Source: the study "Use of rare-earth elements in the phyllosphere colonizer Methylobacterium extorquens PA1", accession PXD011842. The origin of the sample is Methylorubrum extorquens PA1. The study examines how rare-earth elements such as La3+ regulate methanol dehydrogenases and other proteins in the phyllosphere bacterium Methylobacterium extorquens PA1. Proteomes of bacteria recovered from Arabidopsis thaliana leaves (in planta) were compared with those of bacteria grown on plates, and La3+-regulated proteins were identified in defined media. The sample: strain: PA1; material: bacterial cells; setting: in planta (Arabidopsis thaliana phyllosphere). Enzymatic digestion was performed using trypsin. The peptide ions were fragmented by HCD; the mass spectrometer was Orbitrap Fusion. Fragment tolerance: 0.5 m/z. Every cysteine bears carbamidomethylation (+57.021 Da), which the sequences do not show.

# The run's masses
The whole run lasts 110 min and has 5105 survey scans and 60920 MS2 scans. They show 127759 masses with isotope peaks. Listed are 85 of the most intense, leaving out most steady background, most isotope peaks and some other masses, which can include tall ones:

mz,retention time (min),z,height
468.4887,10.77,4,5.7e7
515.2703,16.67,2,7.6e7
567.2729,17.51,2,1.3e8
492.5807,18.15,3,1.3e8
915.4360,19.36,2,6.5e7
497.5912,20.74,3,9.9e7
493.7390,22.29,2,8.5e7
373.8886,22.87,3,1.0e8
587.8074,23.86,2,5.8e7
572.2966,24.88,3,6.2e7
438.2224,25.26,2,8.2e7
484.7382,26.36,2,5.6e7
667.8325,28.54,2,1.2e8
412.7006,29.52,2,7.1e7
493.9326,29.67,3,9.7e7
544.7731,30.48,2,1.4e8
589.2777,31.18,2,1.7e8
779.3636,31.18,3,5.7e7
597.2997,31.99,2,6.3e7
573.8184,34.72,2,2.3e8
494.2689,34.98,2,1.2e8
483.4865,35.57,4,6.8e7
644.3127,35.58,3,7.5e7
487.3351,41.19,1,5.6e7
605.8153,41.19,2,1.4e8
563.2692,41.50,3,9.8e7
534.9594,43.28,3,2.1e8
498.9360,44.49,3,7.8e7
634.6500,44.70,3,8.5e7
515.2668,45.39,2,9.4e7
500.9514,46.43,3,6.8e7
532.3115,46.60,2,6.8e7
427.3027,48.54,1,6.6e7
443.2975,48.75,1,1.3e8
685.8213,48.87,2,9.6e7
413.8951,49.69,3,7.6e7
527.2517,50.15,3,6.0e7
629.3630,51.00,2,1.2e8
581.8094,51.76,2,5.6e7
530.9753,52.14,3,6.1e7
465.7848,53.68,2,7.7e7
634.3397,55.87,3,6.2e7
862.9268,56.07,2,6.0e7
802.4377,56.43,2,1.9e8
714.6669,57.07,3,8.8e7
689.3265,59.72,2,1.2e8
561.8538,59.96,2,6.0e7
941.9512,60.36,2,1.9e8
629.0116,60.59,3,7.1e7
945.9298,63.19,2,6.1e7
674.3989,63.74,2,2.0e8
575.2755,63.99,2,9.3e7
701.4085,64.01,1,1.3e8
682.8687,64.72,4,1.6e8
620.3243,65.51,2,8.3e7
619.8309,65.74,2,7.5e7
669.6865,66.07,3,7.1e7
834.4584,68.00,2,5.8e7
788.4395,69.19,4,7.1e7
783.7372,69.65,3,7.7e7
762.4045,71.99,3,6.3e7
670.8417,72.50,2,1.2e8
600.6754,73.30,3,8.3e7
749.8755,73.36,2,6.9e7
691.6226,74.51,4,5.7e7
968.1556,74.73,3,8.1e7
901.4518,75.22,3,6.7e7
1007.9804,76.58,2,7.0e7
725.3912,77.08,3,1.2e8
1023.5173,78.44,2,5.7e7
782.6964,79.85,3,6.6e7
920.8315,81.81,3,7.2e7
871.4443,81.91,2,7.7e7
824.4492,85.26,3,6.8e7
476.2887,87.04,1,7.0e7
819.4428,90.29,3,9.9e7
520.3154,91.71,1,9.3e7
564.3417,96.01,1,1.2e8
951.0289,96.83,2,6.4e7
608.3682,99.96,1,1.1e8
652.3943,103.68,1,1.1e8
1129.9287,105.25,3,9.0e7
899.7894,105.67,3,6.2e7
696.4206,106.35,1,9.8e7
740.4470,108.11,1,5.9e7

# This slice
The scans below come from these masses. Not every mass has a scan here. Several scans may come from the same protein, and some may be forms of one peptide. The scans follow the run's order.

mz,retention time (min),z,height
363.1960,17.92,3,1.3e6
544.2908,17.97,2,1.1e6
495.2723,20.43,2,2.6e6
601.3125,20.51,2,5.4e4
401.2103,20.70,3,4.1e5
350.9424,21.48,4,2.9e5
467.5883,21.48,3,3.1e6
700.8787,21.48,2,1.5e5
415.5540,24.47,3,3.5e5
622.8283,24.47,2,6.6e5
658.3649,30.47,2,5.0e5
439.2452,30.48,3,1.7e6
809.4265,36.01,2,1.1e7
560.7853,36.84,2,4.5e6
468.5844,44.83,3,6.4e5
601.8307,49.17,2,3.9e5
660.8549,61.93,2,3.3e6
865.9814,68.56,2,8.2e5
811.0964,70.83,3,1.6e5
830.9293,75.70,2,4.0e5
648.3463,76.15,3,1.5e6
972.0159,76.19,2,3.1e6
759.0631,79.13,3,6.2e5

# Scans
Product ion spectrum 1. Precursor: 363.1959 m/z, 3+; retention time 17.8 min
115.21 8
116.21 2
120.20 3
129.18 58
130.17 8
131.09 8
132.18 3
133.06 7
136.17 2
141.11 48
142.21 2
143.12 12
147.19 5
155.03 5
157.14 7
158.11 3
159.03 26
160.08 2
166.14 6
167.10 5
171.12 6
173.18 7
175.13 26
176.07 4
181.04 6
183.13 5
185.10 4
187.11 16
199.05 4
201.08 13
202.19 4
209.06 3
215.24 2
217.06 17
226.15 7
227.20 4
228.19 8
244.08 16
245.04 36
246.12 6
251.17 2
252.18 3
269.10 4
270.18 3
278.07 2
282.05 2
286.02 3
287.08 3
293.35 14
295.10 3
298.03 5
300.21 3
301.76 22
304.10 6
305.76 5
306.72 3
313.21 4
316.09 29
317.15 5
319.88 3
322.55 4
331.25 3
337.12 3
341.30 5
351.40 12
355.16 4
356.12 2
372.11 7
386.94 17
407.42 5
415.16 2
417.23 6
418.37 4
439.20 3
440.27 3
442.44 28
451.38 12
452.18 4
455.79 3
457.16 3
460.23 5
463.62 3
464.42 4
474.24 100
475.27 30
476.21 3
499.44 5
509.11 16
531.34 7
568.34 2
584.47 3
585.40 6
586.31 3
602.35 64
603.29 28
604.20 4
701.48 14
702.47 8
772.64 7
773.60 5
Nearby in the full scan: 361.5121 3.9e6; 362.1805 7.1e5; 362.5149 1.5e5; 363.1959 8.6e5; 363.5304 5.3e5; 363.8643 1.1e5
Rank 1: ADEAVKGLER
Conf.: secure
Fragment annotation:
159.03 → a2
175.13 → y1
187.11 → b2
244.08 → b5(2+)
301.76 → y5(2+)
304.10 → y2
316.09 → b3
351.40 → y6(2+)
386.94 → y7(2+)
417.23 → y3
442.44 → y8-18(2+)
451.38 → y8(2+)
474.24 → y4
475.27 → y4+i
509.11 → y9(2+)
602.35 → y5
603.29 → y5+i
701.48 → y6
702.47 → y6+i

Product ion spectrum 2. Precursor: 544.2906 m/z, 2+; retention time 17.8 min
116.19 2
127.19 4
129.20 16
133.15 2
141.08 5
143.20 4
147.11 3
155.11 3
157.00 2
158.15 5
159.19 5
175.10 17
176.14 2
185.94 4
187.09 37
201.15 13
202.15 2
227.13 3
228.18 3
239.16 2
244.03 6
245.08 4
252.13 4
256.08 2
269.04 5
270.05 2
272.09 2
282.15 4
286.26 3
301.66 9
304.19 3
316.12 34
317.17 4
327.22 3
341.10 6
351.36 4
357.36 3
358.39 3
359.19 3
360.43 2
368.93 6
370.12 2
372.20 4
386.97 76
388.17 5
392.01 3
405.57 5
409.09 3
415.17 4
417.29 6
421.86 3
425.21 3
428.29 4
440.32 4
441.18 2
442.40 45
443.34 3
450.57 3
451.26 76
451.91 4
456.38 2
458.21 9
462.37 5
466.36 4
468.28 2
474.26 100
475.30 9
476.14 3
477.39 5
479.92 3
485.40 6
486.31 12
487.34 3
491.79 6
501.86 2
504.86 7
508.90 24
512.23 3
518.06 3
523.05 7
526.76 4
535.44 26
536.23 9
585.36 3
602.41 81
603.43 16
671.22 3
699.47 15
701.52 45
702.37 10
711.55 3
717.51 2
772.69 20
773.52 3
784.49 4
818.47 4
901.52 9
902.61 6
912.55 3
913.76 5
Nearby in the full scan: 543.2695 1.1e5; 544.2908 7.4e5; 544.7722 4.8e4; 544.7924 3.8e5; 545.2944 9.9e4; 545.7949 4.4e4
The same neutral mass as scan 1, at another charge and at about the same time. The peaks in common include scan 1's y3, y4, y5, y5(2+), y6, y7(2+), y8(2+) and y9(2+).
Rank 1: ADEAVKGLER
Conf.: secure
Fragment annotation:
158.15 → y1-17
175.10 → y1
187.09 → b2
301.66 → y5(2+)
304.19 → y2
316.12 → b3
359.19 → a4
386.97 → y7(2+)
417.29 → y3
442.40 → y8-18(2+)
451.26 → y8(2+)
458.21 → a5
468.28 → b5-18
474.26 → y4
475.30 → y4+i
486.31 → b5
487.34 → b5+i
508.90 → y9(2+)
535.44 → precursor-18(2+)
585.36 → y5-17
602.41 → y5
603.43 → y5+i
701.52 → y6
702.37 → y6+i
784.49 → b8
901.52 → y8
902.61 → y8+i

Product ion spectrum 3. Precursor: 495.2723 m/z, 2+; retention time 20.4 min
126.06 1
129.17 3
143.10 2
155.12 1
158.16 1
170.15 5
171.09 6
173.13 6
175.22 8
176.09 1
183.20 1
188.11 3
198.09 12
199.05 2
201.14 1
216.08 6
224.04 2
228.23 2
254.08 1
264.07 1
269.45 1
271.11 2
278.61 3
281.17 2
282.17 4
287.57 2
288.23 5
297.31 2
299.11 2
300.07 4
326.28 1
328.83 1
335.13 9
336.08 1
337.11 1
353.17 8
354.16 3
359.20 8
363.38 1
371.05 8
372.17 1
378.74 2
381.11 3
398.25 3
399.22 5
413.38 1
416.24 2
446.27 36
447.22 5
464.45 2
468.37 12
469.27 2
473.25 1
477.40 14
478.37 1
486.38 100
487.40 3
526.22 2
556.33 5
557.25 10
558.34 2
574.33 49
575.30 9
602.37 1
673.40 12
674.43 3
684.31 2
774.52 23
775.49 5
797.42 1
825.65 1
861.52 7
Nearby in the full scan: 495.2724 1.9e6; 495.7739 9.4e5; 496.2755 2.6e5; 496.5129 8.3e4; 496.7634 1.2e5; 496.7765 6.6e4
Rank 1: QSTVQSALR
Conf.: secure
Fragment annotation:
175.22 → y1
188.11 → a2
198.09 → b2-18
216.08 → b2
288.23 → y2
299.11 → b3-18
300.07 → b3-17
359.20 → y3
398.25 → b4-18
399.22 → b4-17
446.27 → y4
447.22 → y4+i
486.38 → precursor-18(2+)
526.22 → b5-18
556.33 → y5-18
557.25 → y5-17
558.34 → y5-17+i
574.33 → y5
575.30 → y5+i
673.40 → y6
684.31 → b7-18
774.52 → y7
775.49 → y7+i
861.52 → y8

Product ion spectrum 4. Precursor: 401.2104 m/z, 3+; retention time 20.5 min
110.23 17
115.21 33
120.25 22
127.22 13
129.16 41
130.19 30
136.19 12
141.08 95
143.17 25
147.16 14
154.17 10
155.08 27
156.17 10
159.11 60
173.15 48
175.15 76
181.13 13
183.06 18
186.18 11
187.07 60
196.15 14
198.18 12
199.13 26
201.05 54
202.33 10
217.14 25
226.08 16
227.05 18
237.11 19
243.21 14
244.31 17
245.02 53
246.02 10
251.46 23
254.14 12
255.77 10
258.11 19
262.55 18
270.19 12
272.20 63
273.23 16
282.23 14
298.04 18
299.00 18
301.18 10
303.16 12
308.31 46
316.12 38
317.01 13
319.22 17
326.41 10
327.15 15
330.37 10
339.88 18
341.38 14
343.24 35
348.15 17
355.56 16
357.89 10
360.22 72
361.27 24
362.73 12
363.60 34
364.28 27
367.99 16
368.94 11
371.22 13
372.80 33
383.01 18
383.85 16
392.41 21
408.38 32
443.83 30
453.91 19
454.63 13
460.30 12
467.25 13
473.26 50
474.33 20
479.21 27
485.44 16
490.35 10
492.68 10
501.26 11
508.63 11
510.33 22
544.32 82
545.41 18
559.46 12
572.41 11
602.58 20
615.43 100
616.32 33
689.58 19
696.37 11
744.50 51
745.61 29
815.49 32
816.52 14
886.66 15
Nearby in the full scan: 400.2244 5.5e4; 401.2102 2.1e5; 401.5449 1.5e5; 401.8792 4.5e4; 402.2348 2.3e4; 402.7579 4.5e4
Rank 1: ADEAAEAALGKR
Conf.: secure
Fragment annotation:
159.11 → a2
175.15 → y1
187.07 → b2
303.16 → y2
308.31 → y6(2+)
316.12 → b3
360.22 → y3
361.27 → y3+i
372.80 → y7(2+)
408.38 → y8(2+)
443.83 → y9(2+)
473.26 → y4
474.33 → y4+i
544.32 → y5
545.41 → y5+i
615.43 → y6
616.32 → y6+i
744.50 → y7
745.61 → y7+i
815.49 → y8
816.52 → y8+i

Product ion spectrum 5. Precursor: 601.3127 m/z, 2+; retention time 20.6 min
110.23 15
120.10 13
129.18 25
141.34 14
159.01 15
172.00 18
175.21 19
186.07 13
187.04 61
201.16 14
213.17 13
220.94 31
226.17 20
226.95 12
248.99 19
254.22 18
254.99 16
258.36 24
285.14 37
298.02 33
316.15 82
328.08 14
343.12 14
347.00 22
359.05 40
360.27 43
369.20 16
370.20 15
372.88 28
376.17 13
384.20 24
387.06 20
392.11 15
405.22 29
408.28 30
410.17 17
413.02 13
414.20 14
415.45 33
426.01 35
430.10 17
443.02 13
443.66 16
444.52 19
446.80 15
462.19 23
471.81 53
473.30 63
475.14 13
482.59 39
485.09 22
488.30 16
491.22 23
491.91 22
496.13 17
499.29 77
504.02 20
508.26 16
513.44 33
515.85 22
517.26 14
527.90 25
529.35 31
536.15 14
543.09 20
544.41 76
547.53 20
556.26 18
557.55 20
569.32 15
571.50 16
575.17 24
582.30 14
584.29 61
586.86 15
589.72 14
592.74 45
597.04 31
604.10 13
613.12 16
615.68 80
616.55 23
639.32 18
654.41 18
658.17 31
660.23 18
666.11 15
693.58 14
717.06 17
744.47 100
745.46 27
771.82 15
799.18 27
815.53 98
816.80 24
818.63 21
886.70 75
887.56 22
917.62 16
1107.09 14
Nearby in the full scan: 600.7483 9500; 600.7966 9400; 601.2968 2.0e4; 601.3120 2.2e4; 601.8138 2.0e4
The same neutral mass as scan 4, in a different charge state and at about the same time. Recurring here: that scan's y1, y3, y4, y5, y7, y7(2+), y8 and y8(2+).
Rank 1: ADEAAEAALGKR
Conf.: secure
Fragment annotation:
159.01 → a2
175.21 → y1
187.04 → b2
285.14 → y2-18
316.15 → b3
360.27 → y3
369.20 → b4-18
372.88 → y7(2+)
387.06 → b4
408.28 → y8(2+)
473.30 → y4
508.26 → y10(2+)
544.41 → y5
569.32 → b6-18
658.17 → b7
744.47 → y7
745.46 → y7+i
815.53 → y8
886.70 → y9
887.56 → y9+i

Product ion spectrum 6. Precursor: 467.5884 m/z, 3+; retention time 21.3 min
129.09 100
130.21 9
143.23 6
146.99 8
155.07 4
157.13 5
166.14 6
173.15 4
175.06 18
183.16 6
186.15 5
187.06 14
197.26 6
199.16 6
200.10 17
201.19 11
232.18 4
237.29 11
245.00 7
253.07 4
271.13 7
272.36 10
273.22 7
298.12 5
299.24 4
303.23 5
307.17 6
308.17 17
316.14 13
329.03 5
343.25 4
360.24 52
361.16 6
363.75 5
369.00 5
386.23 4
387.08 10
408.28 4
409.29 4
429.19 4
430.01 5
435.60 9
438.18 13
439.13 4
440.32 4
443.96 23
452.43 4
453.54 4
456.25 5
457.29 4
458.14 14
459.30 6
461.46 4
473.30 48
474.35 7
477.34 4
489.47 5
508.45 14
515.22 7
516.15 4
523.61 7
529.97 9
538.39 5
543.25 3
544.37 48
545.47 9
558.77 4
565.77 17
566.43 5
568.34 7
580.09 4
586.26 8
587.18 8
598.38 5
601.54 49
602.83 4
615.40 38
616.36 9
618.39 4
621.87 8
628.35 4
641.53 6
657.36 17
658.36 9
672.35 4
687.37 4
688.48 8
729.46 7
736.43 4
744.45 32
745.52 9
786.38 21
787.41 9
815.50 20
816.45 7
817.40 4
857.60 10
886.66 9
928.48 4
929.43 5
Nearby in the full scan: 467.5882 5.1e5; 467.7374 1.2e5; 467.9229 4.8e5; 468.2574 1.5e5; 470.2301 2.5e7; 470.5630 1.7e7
Relative to scan 5, this peptide measures about 199.13 Da heavier. The peaks in common include scan 5's y3, y4, y5, y7, y8, y8(2+), y9 and y10(2+). Shifted by that mass: scan 5's b2 to 386.23 (b4 here), b3 to 515.22 (b5 here), b4 to 586.26 (b6 here).
Rank 1: AKADEAAEAALGKR
Conf.: secure
Fragment annotation:
157.13 → y1-18
175.06 → y1
183.16 → b2-17
200.10 → b2
237.29 → y4(2+)
271.13 → b3
303.23 → y2
308.17 → y6(2+)
343.25 → y3-17
360.24 → y3
361.16 → y3+i
386.23 → b4
408.28 → y8(2+)
429.19 → b9(2+)
443.96 → y9(2+)
473.30 → y4
474.35 → y4+i
508.45 → y10(2+)
515.22 → b5
544.37 → y5
545.47 → y5+i
565.77 → y11(2+)
568.34 → b6-18
586.26 → b6
598.38 → y6-17
601.54 → y12(2+)
615.40 → y6
616.36 → y6+i
657.36 → b7
658.36 → b7+i
744.45 → y7
745.52 → y7+i
786.38 → b8
787.41 → b8+i
815.50 → y8
816.45 → y8+i
886.66 → y9
928.48 → b10

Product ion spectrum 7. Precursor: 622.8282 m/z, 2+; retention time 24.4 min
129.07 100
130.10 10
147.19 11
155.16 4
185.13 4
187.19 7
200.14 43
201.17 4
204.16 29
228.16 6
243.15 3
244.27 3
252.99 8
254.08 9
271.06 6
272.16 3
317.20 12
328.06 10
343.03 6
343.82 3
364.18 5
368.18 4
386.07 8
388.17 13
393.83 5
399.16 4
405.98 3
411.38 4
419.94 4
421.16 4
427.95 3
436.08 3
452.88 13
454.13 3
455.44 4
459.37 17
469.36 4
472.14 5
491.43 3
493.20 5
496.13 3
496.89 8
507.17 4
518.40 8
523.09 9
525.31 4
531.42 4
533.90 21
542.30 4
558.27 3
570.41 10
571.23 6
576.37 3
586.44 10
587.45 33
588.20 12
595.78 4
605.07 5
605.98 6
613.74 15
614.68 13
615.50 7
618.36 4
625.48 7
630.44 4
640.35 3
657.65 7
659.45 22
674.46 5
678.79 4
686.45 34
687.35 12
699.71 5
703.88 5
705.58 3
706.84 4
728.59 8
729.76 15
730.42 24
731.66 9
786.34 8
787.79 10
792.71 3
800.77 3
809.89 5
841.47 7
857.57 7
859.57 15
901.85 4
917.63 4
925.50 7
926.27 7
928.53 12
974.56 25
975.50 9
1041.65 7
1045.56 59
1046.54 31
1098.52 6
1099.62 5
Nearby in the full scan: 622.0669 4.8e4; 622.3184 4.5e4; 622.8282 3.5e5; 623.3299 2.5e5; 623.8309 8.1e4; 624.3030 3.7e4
Relative to scan 6, this peptide measures about 156.10 Da lighter. Shared peaks include scan 6's b2, b6, b8 and b10. Moved by the same mass: that scan's y2 to 147.19 (y1 here), y3 to 204.16 (y2 here), y4 to 317.20 (y3 here), y5 to 388.17 (y4 here), y6 to 459.37 (y5 here).
Rank 1: AKADEAAEAALGK
Conf.: secure
Fragment annotation:
129.07 → y1-18
147.19 → y1
187.19 → y2-17
200.14 → b2
204.16 → y2
243.15 → a3
254.08 → b3-17
317.20 → y3
368.18 → b4-18
388.17 → y4
459.37 → y5
570.41 → y6-18
586.44 → b6
587.45 → y12(2+)
613.74 → precursor-18(2+)
640.35 → b7-17
659.45 → y7
730.42 → y8
786.34 → b8
841.47 → y9-18
857.57 → b9
859.57 → y9
928.53 → b10
974.56 → y10
975.50 → y10+i
1041.65 → b11
1045.56 → y11
1046.54 → y11+i
1098.52 → b12
1099.62 → b12+i

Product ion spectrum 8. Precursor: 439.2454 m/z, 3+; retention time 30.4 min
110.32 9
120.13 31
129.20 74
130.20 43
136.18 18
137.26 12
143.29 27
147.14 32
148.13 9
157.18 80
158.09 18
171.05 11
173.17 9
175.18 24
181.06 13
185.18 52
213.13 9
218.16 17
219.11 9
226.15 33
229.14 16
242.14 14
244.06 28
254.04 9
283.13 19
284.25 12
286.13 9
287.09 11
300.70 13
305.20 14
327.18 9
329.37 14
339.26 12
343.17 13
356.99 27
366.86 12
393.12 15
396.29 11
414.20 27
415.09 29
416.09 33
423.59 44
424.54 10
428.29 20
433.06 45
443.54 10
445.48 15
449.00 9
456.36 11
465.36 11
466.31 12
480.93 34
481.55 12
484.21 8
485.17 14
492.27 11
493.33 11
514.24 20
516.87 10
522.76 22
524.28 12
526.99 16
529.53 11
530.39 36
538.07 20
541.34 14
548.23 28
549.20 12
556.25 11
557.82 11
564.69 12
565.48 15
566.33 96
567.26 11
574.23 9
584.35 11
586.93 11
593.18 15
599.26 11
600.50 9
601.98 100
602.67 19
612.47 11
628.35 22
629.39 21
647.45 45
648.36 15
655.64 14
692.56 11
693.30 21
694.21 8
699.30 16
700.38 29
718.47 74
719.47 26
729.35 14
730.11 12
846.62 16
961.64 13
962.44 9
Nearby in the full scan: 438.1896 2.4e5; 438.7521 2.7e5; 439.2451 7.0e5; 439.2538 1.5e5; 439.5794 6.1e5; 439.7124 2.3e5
Rank 1: IAGLDKAVDQSAK
Conf.: secure
Fragment annotation:
129.20 → y1-18
147.14 → y1
157.18 → a2
185.18 → b2
218.16 → y2
242.14 → b3
305.20 → y3
423.59 → y8(2+)
433.06 → y4
481.55 → y9(2+)
538.07 → y10(2+)
548.23 → y5
549.20 → y5+i
566.33 → y11(2+)
601.98 → y12(2+)
647.45 → y6
648.36 → y6+i
718.47 → y7
719.47 → y7+i
846.62 → y8
961.64 → y9

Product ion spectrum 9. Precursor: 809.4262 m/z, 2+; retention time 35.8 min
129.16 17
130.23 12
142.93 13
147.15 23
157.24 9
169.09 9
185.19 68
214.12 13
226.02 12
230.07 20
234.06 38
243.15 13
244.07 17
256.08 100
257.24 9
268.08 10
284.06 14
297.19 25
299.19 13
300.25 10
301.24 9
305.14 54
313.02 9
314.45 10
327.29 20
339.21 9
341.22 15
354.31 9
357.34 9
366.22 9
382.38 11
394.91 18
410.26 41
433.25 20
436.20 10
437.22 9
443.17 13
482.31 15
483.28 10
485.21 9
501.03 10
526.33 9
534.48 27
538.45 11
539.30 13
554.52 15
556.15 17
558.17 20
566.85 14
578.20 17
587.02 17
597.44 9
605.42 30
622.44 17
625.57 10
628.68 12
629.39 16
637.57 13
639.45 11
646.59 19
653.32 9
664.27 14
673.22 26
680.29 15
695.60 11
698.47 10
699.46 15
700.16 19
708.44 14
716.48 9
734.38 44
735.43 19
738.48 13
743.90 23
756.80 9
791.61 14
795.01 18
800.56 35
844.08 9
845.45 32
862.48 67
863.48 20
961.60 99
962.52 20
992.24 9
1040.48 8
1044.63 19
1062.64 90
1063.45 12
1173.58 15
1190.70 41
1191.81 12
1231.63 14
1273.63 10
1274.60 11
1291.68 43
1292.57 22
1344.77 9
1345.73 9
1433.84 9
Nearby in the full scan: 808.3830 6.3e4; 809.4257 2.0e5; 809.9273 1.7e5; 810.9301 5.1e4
Rank 1: IAAATQTVQEATQASK
Conf.: secure
Fragment annotation:
129.16 → y1-18
147.15 → y1
157.24 → a2
185.19 → b2
234.06 → y2
256.08 → b3
299.19 → a4
305.14 → y3
327.29 → b4
410.26 → b5-18
433.25 → y4
534.48 → y5
539.30 → b6-17
605.42 → y6
629.39 → a7
639.45 → b7-18
646.59 → y12(2+)
734.38 → y7
735.43 → y7+i
738.48 → b8-18
800.56 → precursor-18(2+)
845.45 → y8-17
862.48 → y8
863.48 → y8+i
961.60 → y9
962.52 → y9+i
1062.64 → y10
1063.45 → y10+i
1173.58 → y11-17
1190.70 → y11
1191.81 → y11+i
1291.68 → y12
1292.57 → y12+i
1344.77 → y13-18
1433.84 → y14

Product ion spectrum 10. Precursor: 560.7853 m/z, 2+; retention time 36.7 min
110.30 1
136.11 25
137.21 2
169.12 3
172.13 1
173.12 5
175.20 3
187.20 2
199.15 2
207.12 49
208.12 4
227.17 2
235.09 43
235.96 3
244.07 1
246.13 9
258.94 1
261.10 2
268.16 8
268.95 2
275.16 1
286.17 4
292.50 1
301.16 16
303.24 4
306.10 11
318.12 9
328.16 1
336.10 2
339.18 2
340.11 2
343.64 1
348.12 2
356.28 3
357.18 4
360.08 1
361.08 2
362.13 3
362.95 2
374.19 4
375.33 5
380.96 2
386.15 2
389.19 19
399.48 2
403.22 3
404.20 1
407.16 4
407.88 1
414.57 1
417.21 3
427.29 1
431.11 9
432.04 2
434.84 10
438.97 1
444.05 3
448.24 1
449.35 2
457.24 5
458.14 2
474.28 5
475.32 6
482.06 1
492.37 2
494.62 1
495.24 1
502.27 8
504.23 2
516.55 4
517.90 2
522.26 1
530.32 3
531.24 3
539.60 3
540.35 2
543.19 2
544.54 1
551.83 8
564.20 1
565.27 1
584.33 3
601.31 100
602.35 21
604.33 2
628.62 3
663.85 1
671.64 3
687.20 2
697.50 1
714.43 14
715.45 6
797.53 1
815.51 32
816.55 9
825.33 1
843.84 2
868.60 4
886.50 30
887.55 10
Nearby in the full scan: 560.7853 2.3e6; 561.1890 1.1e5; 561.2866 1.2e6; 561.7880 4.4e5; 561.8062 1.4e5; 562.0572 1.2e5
Rank 1: AYATLPEEAR
Conf.: secure
Fragment annotation:
136.11 → imm. Y
175.20 → y1
207.12 → a2
235.09 → b2
246.13 → y2
301.16 → y5(2+)
306.10 → b3
357.18 → y3-18
375.33 → y3
389.19 → b4-18
407.16 → b4
434.84 → y8-18(2+)
502.27 → b5-18
551.83 → precursor-18(2+)
584.33 → y5-17
601.31 → y5
602.35 → y5+i
714.43 → y6
715.45 → y6+i
815.51 → y7
816.55 → y7+i
886.50 → y8
887.55 → y8+i

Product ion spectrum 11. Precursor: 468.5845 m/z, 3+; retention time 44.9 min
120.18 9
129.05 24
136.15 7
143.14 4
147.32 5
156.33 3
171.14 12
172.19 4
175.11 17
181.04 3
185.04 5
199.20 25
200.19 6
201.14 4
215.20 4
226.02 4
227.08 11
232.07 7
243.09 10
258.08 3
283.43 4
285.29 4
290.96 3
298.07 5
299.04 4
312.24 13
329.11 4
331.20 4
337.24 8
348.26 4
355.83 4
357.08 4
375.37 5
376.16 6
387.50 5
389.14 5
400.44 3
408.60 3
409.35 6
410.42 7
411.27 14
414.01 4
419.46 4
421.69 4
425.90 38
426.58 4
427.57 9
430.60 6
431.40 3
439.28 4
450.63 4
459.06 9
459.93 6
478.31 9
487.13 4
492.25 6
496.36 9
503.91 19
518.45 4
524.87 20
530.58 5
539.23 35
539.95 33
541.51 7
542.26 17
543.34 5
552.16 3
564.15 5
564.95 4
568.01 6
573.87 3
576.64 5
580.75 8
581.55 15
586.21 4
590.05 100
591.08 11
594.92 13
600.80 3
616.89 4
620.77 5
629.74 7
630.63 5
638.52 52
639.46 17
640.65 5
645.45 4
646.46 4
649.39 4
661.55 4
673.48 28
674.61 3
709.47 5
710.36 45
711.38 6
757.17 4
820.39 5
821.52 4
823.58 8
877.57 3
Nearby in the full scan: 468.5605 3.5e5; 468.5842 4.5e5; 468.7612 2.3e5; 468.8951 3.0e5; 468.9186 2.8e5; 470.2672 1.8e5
Rank 1: GAPTASGLAAEFRR
Conf.: secure
Fragment annotation:
120.18 → imm. F
129.05 → b2
175.11 → y1
226.02 → b3
331.20 → y2
425.90 → y12(3+)
478.31 → y3
503.91 → y9(2+)
539.23 → y10(2+)
542.26 → b7
543.34 → b7+i
590.05 → y11(2+)
638.52 → y12(2+)

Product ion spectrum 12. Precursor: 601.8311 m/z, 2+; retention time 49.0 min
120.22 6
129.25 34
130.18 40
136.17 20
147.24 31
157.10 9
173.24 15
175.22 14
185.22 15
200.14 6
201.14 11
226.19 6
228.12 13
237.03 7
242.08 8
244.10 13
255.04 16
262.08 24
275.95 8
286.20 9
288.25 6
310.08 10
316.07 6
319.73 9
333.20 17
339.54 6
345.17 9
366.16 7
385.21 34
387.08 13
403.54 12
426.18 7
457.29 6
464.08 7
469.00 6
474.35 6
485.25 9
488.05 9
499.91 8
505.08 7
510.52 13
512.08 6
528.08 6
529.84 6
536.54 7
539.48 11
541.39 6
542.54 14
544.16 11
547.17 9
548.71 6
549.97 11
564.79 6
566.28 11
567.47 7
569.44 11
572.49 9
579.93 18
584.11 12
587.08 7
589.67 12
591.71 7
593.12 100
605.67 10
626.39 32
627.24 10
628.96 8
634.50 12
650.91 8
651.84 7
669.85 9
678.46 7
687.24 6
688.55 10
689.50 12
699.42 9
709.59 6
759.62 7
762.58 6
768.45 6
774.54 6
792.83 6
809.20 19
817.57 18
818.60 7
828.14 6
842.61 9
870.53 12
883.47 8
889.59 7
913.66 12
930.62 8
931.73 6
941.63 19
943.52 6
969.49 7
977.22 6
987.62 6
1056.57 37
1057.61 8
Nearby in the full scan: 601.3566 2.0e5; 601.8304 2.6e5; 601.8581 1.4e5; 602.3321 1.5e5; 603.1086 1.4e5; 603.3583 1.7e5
Rank 1: RLDALGPFADK
Conf.: secure
Fragment annotation:
120.22 → imm. F
129.25 → a1 or y1-18
147.24 → y1
244.10 → y2-18
262.08 → y2
316.07 → y3-17
333.20 → y3
385.21 → b3
541.39 → a5
569.44 → b5
593.12 → precursor-18(2+)
626.39 → b6
627.24 → b6+i
870.53 → b8
941.63 → b9
1056.57 → b10
1057.61 → b10+i

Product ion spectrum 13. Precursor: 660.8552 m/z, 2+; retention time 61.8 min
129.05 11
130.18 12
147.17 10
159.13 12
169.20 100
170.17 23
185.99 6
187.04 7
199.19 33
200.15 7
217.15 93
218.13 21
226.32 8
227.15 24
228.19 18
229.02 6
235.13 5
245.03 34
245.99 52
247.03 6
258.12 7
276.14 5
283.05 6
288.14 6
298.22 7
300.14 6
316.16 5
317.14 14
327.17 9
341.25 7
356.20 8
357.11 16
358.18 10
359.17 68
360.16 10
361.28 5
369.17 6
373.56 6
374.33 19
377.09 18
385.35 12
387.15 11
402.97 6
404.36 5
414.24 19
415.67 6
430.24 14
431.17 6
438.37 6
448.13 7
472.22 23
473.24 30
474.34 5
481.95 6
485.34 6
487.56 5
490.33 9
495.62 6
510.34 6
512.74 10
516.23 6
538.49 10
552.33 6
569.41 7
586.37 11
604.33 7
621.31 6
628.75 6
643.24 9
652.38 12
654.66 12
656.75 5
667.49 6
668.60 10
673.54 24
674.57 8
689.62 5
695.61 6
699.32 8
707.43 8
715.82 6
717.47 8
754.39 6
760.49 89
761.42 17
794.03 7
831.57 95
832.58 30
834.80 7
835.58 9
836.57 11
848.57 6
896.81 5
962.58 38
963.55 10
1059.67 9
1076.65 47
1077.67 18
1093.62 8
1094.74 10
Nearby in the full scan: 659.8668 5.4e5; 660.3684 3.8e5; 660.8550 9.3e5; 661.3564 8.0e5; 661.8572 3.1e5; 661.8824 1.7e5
Rank 1: LMNMASSLVQVK
Conf.: secure
Fragment annotation:
129.05 → y1-18
130.18 → y1-17
147.17 → y1
217.15 → a2
227.15 → b2-18
245.03 → b2
341.25 → b3-18
356.20 → y3-18
359.17 → b3
360.16 → b3+i
374.33 → y3
472.22 → b4-18
473.24 → y4 or b4-17
481.95 → y9(2+)
490.33 → b4
569.41 → y5-17
586.37 → y5
604.33 → y11(2+)
673.54 → y6
674.57 → y6+i
760.49 → y7
761.42 → y7+i
831.57 → y8
832.58 → y8+i
848.57 → b8
962.58 → y9
963.55 → y9+i
1076.65 → y10
1077.67 → y10+i

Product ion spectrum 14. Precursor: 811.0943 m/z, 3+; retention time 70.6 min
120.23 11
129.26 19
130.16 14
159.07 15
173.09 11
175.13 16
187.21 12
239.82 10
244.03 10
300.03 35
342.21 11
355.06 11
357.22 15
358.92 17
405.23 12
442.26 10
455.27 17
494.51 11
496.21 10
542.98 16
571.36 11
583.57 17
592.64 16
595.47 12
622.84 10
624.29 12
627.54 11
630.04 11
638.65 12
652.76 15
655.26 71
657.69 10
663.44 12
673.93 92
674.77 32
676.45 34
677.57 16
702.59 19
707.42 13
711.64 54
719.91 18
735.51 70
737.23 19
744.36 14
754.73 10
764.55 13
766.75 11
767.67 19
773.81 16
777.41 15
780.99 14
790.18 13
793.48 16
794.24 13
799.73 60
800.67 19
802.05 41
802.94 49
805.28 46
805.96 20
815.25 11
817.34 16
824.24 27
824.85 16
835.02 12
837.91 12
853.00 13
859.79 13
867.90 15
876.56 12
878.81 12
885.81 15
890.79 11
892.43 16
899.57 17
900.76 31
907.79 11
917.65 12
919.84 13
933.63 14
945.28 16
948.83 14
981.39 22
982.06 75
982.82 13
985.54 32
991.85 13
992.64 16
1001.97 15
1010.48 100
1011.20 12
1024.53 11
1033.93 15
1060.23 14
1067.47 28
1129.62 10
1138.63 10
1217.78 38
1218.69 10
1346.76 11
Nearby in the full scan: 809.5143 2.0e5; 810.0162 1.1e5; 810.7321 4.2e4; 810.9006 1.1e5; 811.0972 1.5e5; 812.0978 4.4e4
Rank 1: LDALGPFADKGAPTASGLAAEFRR
Conf.: secure
Fragment annotation:
120.23 → imm. F
175.13 → y1
239.82 → y3(2+)
300.03 → b3
627.54 → b13(2+)
638.65 → y12(2+)
673.93 → y13(2+) or y20(3+)
702.59 → y14(2+)
711.64 → y21(3+)
735.51 → y22(3+)
766.75 → y15(2+)
805.28 → precursor-18(3+)
824.24 → y16(2+)
859.79 → y17(2+)
1010.48 → y20(2+) or b10-18
1067.47 → b11-18
1346.76 → y13

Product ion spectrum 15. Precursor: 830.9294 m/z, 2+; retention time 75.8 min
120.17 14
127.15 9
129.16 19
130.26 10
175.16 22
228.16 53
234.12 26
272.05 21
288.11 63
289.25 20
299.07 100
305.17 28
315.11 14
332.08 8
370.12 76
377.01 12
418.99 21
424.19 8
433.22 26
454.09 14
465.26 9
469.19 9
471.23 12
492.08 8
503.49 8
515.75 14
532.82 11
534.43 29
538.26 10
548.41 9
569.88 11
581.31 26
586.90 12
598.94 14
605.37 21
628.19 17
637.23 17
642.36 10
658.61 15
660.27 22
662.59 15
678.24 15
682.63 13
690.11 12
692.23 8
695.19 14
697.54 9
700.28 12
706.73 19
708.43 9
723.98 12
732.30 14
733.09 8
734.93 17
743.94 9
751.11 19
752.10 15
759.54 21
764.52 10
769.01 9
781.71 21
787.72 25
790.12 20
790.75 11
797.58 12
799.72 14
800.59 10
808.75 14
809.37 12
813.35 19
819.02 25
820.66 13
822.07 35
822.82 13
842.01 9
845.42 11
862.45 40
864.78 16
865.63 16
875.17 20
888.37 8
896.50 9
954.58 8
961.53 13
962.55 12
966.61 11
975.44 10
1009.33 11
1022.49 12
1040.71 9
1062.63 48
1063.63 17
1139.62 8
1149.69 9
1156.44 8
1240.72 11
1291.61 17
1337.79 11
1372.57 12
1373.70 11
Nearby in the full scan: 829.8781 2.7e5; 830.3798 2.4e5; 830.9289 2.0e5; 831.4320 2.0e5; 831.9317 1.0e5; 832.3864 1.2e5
Against scan 9, this peptide measures about 43.01 Da heavier. Shared peaks include that scan's y3, y4, y5, y6, y8, y9, y10 and y12. Shifted by that mass: scan 9's b2 to 228.16, b3 to 299.07, b4 to 370.12.
Rank 1: [Carbamyl]-IAAATQTVQEATQASK
Conf.: probable
Fragment annotation:
129.16 → a1 or y1-18
228.16 → b2
234.12 → y2
288.11 → y3-17
299.07 → b3
305.17 → y3
370.12 → b4
433.22 → y4
471.23 → b5
534.43 → y5
581.31 → b6-18
605.37 → y6
700.28 → b7
822.07 → precursor-18(2+)
845.42 → y8-17
862.45 → y8
961.53 → y9
1062.63 → y10
1063.63 → y10+i
1291.61 → y12

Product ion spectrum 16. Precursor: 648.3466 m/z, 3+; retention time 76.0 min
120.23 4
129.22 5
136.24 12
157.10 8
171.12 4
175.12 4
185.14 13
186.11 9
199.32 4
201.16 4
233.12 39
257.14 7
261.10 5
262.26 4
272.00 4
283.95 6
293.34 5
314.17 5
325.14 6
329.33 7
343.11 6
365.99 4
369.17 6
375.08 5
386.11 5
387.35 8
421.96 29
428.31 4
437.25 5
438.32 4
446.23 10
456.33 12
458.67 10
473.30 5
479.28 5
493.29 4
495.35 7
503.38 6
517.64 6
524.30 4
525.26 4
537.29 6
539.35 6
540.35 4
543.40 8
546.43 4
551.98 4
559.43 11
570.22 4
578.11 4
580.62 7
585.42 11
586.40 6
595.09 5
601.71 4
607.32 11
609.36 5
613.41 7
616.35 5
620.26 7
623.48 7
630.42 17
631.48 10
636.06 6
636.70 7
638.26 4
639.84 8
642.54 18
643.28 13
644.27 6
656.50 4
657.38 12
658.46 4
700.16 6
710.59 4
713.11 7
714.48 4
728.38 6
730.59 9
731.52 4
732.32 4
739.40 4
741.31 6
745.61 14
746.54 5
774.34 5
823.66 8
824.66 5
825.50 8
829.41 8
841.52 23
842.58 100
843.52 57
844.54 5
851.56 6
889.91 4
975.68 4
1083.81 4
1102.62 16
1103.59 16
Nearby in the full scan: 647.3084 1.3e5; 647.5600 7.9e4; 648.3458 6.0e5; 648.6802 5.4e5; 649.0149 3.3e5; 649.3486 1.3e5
Rank 1: IASALEAGQPYPDALASLR
Conf.: secure
Fragment annotation:
136.24 → imm. Y
175.12 → y1
185.14 → b2
446.23 → y4
456.33 → b5
503.38 → y9(2+)
559.43 → y5
585.42 → b6
613.41 → y6-17
630.42 → y6
642.54 → precursor-18(3+)
656.50 → b7
657.38 → b13(2+)
745.61 → y7
746.54 → y7+i
825.50 → y8-17
841.52 → b9
842.58 → y8
843.52 → y8+i
1102.62 → y10

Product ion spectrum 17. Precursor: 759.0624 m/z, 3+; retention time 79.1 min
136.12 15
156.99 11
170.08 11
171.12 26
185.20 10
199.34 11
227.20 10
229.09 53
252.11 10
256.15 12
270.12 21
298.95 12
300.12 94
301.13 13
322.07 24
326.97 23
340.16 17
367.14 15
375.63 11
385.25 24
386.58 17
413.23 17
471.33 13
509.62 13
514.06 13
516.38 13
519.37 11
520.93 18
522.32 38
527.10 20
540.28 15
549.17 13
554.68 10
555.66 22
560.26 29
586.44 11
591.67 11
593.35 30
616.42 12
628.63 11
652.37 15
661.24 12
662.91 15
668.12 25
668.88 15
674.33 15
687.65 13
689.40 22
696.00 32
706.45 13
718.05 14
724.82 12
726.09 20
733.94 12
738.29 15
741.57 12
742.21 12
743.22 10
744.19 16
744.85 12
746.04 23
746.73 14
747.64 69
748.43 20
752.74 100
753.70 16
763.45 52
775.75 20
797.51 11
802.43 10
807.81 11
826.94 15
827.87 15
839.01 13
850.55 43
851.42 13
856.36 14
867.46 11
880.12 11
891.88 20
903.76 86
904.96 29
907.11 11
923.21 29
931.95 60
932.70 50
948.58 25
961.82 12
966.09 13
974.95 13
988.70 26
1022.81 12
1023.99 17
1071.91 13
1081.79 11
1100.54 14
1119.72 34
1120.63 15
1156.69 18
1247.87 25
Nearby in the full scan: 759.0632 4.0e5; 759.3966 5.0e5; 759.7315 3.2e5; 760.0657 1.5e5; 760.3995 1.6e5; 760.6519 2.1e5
Against scan 14, this peptide measures about 156.10 Da lighter. Shared peaks include scan 14's b3. Shifted by that mass, divided by the ion's charge: scan 14's y12(2+) to 560.26 (y11(2+) here), y16(2+) to 746.04 (y15(2+) here).
Rank 1: LDALGPFADKGAPTASGLAAEFR
Conf.: secure
Fragment annotation:
229.09 → b2
300.12 → b3
322.07 → y2
413.23 → b4
522.32 → y4
560.26 → y11(2+)
593.35 → y5
689.40 → y6-17
706.45 → y6
746.04 → y15(2+)
763.45 → y7
850.55 → y8
851.42 → y8+i
903.76 → y18(2+)
931.95 → y19(2+)
988.70 → y20(2+)
1023.99 → y21(2+)
1081.79 → y22(2+)
1119.72 → y11
1120.63 → y11+i
1156.69 → b12

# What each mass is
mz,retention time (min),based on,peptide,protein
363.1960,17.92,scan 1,ADEAVKGLER,Translation initiation factor 2 (A0A2N9AXV3)
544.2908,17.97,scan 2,ADEAVKGLER,Translation initiation factor 2 (A0A2N9AXV3)
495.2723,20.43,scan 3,QSTVQSALR,Translation initiation factor 2 (A0A2N9AXV3)
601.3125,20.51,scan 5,ADEAAEAALGKR,Translation initiation factor 2 (A0A2N9AXV3)
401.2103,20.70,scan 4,ADEAAEAALGKR,Translation initiation factor 2 (A0A2N9AXV3)
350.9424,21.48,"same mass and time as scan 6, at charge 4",AKADEAAEAALGKR,Translation initiation factor 2 (A0A2N9AXV3)
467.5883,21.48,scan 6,AKADEAAEAALGKR,Translation initiation factor 2 (A0A2N9AXV3)
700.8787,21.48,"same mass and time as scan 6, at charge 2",AKADEAAEAALGKR,Translation initiation factor 2 (A0A2N9AXV3)
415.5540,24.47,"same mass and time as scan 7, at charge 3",AKADEAAEAALGK,Translation initiation factor 2 (A0A2N9AXV3)
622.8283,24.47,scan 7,AKADEAAEAALGK,Translation initiation factor 2 (A0A2N9AXV3)
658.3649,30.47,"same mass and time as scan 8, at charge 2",IAGLDKAVDQSAK,Translation initiation factor 2 (A0A2N9AXV3)
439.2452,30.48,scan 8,IAGLDKAVDQSAK,Translation initiation factor 2 (A0A2N9AXV3)
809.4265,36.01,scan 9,IAAATQTVQEATQASK,Translation initiation factor 2 (A0A2N9AXV3)
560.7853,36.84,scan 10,AYATLPEEAR,Translation initiation factor 2 (A0A2N9AXV3)
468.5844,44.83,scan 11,GAPTASGLAAEFRR,Translation initiation factor 2 (A0A2N9AXV3)
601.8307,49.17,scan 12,RLDALGPFADK,Translation initiation factor 2 (A0A2N9AXV3)
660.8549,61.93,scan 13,LMNMASSLVQVK,Translation initiation factor 2 (A0A2N9AXV3)
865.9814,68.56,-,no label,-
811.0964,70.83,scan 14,LDALGPFADKGAPTASGLAAEFRR,Translation initiation factor 2 (A0A2N9AXV3)
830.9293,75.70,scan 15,[Carbamyl]-IAAATQTVQEATQASK,Translation initiation factor 2 (A0A2N9AXV3)
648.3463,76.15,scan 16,IASALEAGQPYPDALASLR,Translation initiation factor 2 (A0A2N9AXV3)
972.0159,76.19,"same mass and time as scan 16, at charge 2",IASALEAGQPYPDALASLR,Translation initiation factor 2 (A0A2N9AXV3)
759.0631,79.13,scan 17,LDALGPFADKGAPTASGLAAEFR,Translation initiation factor 2 (A0A2N9AXV3)

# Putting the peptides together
- Scans 1, 2, 3, 4, 5, 6, 7, 8, 9, 10, 11, 12, 13, 14, 15, 16 and 17: 14 peptides of Translation initiation factor 2 (TK0001_5588, A0A2N9AXV3, Methylorubrum extorquens). These scans cover residues 496-509, 521-536, 546-555, 564-585, 592-610, 619-643, 670-681 and 719-728 of its 763 residues.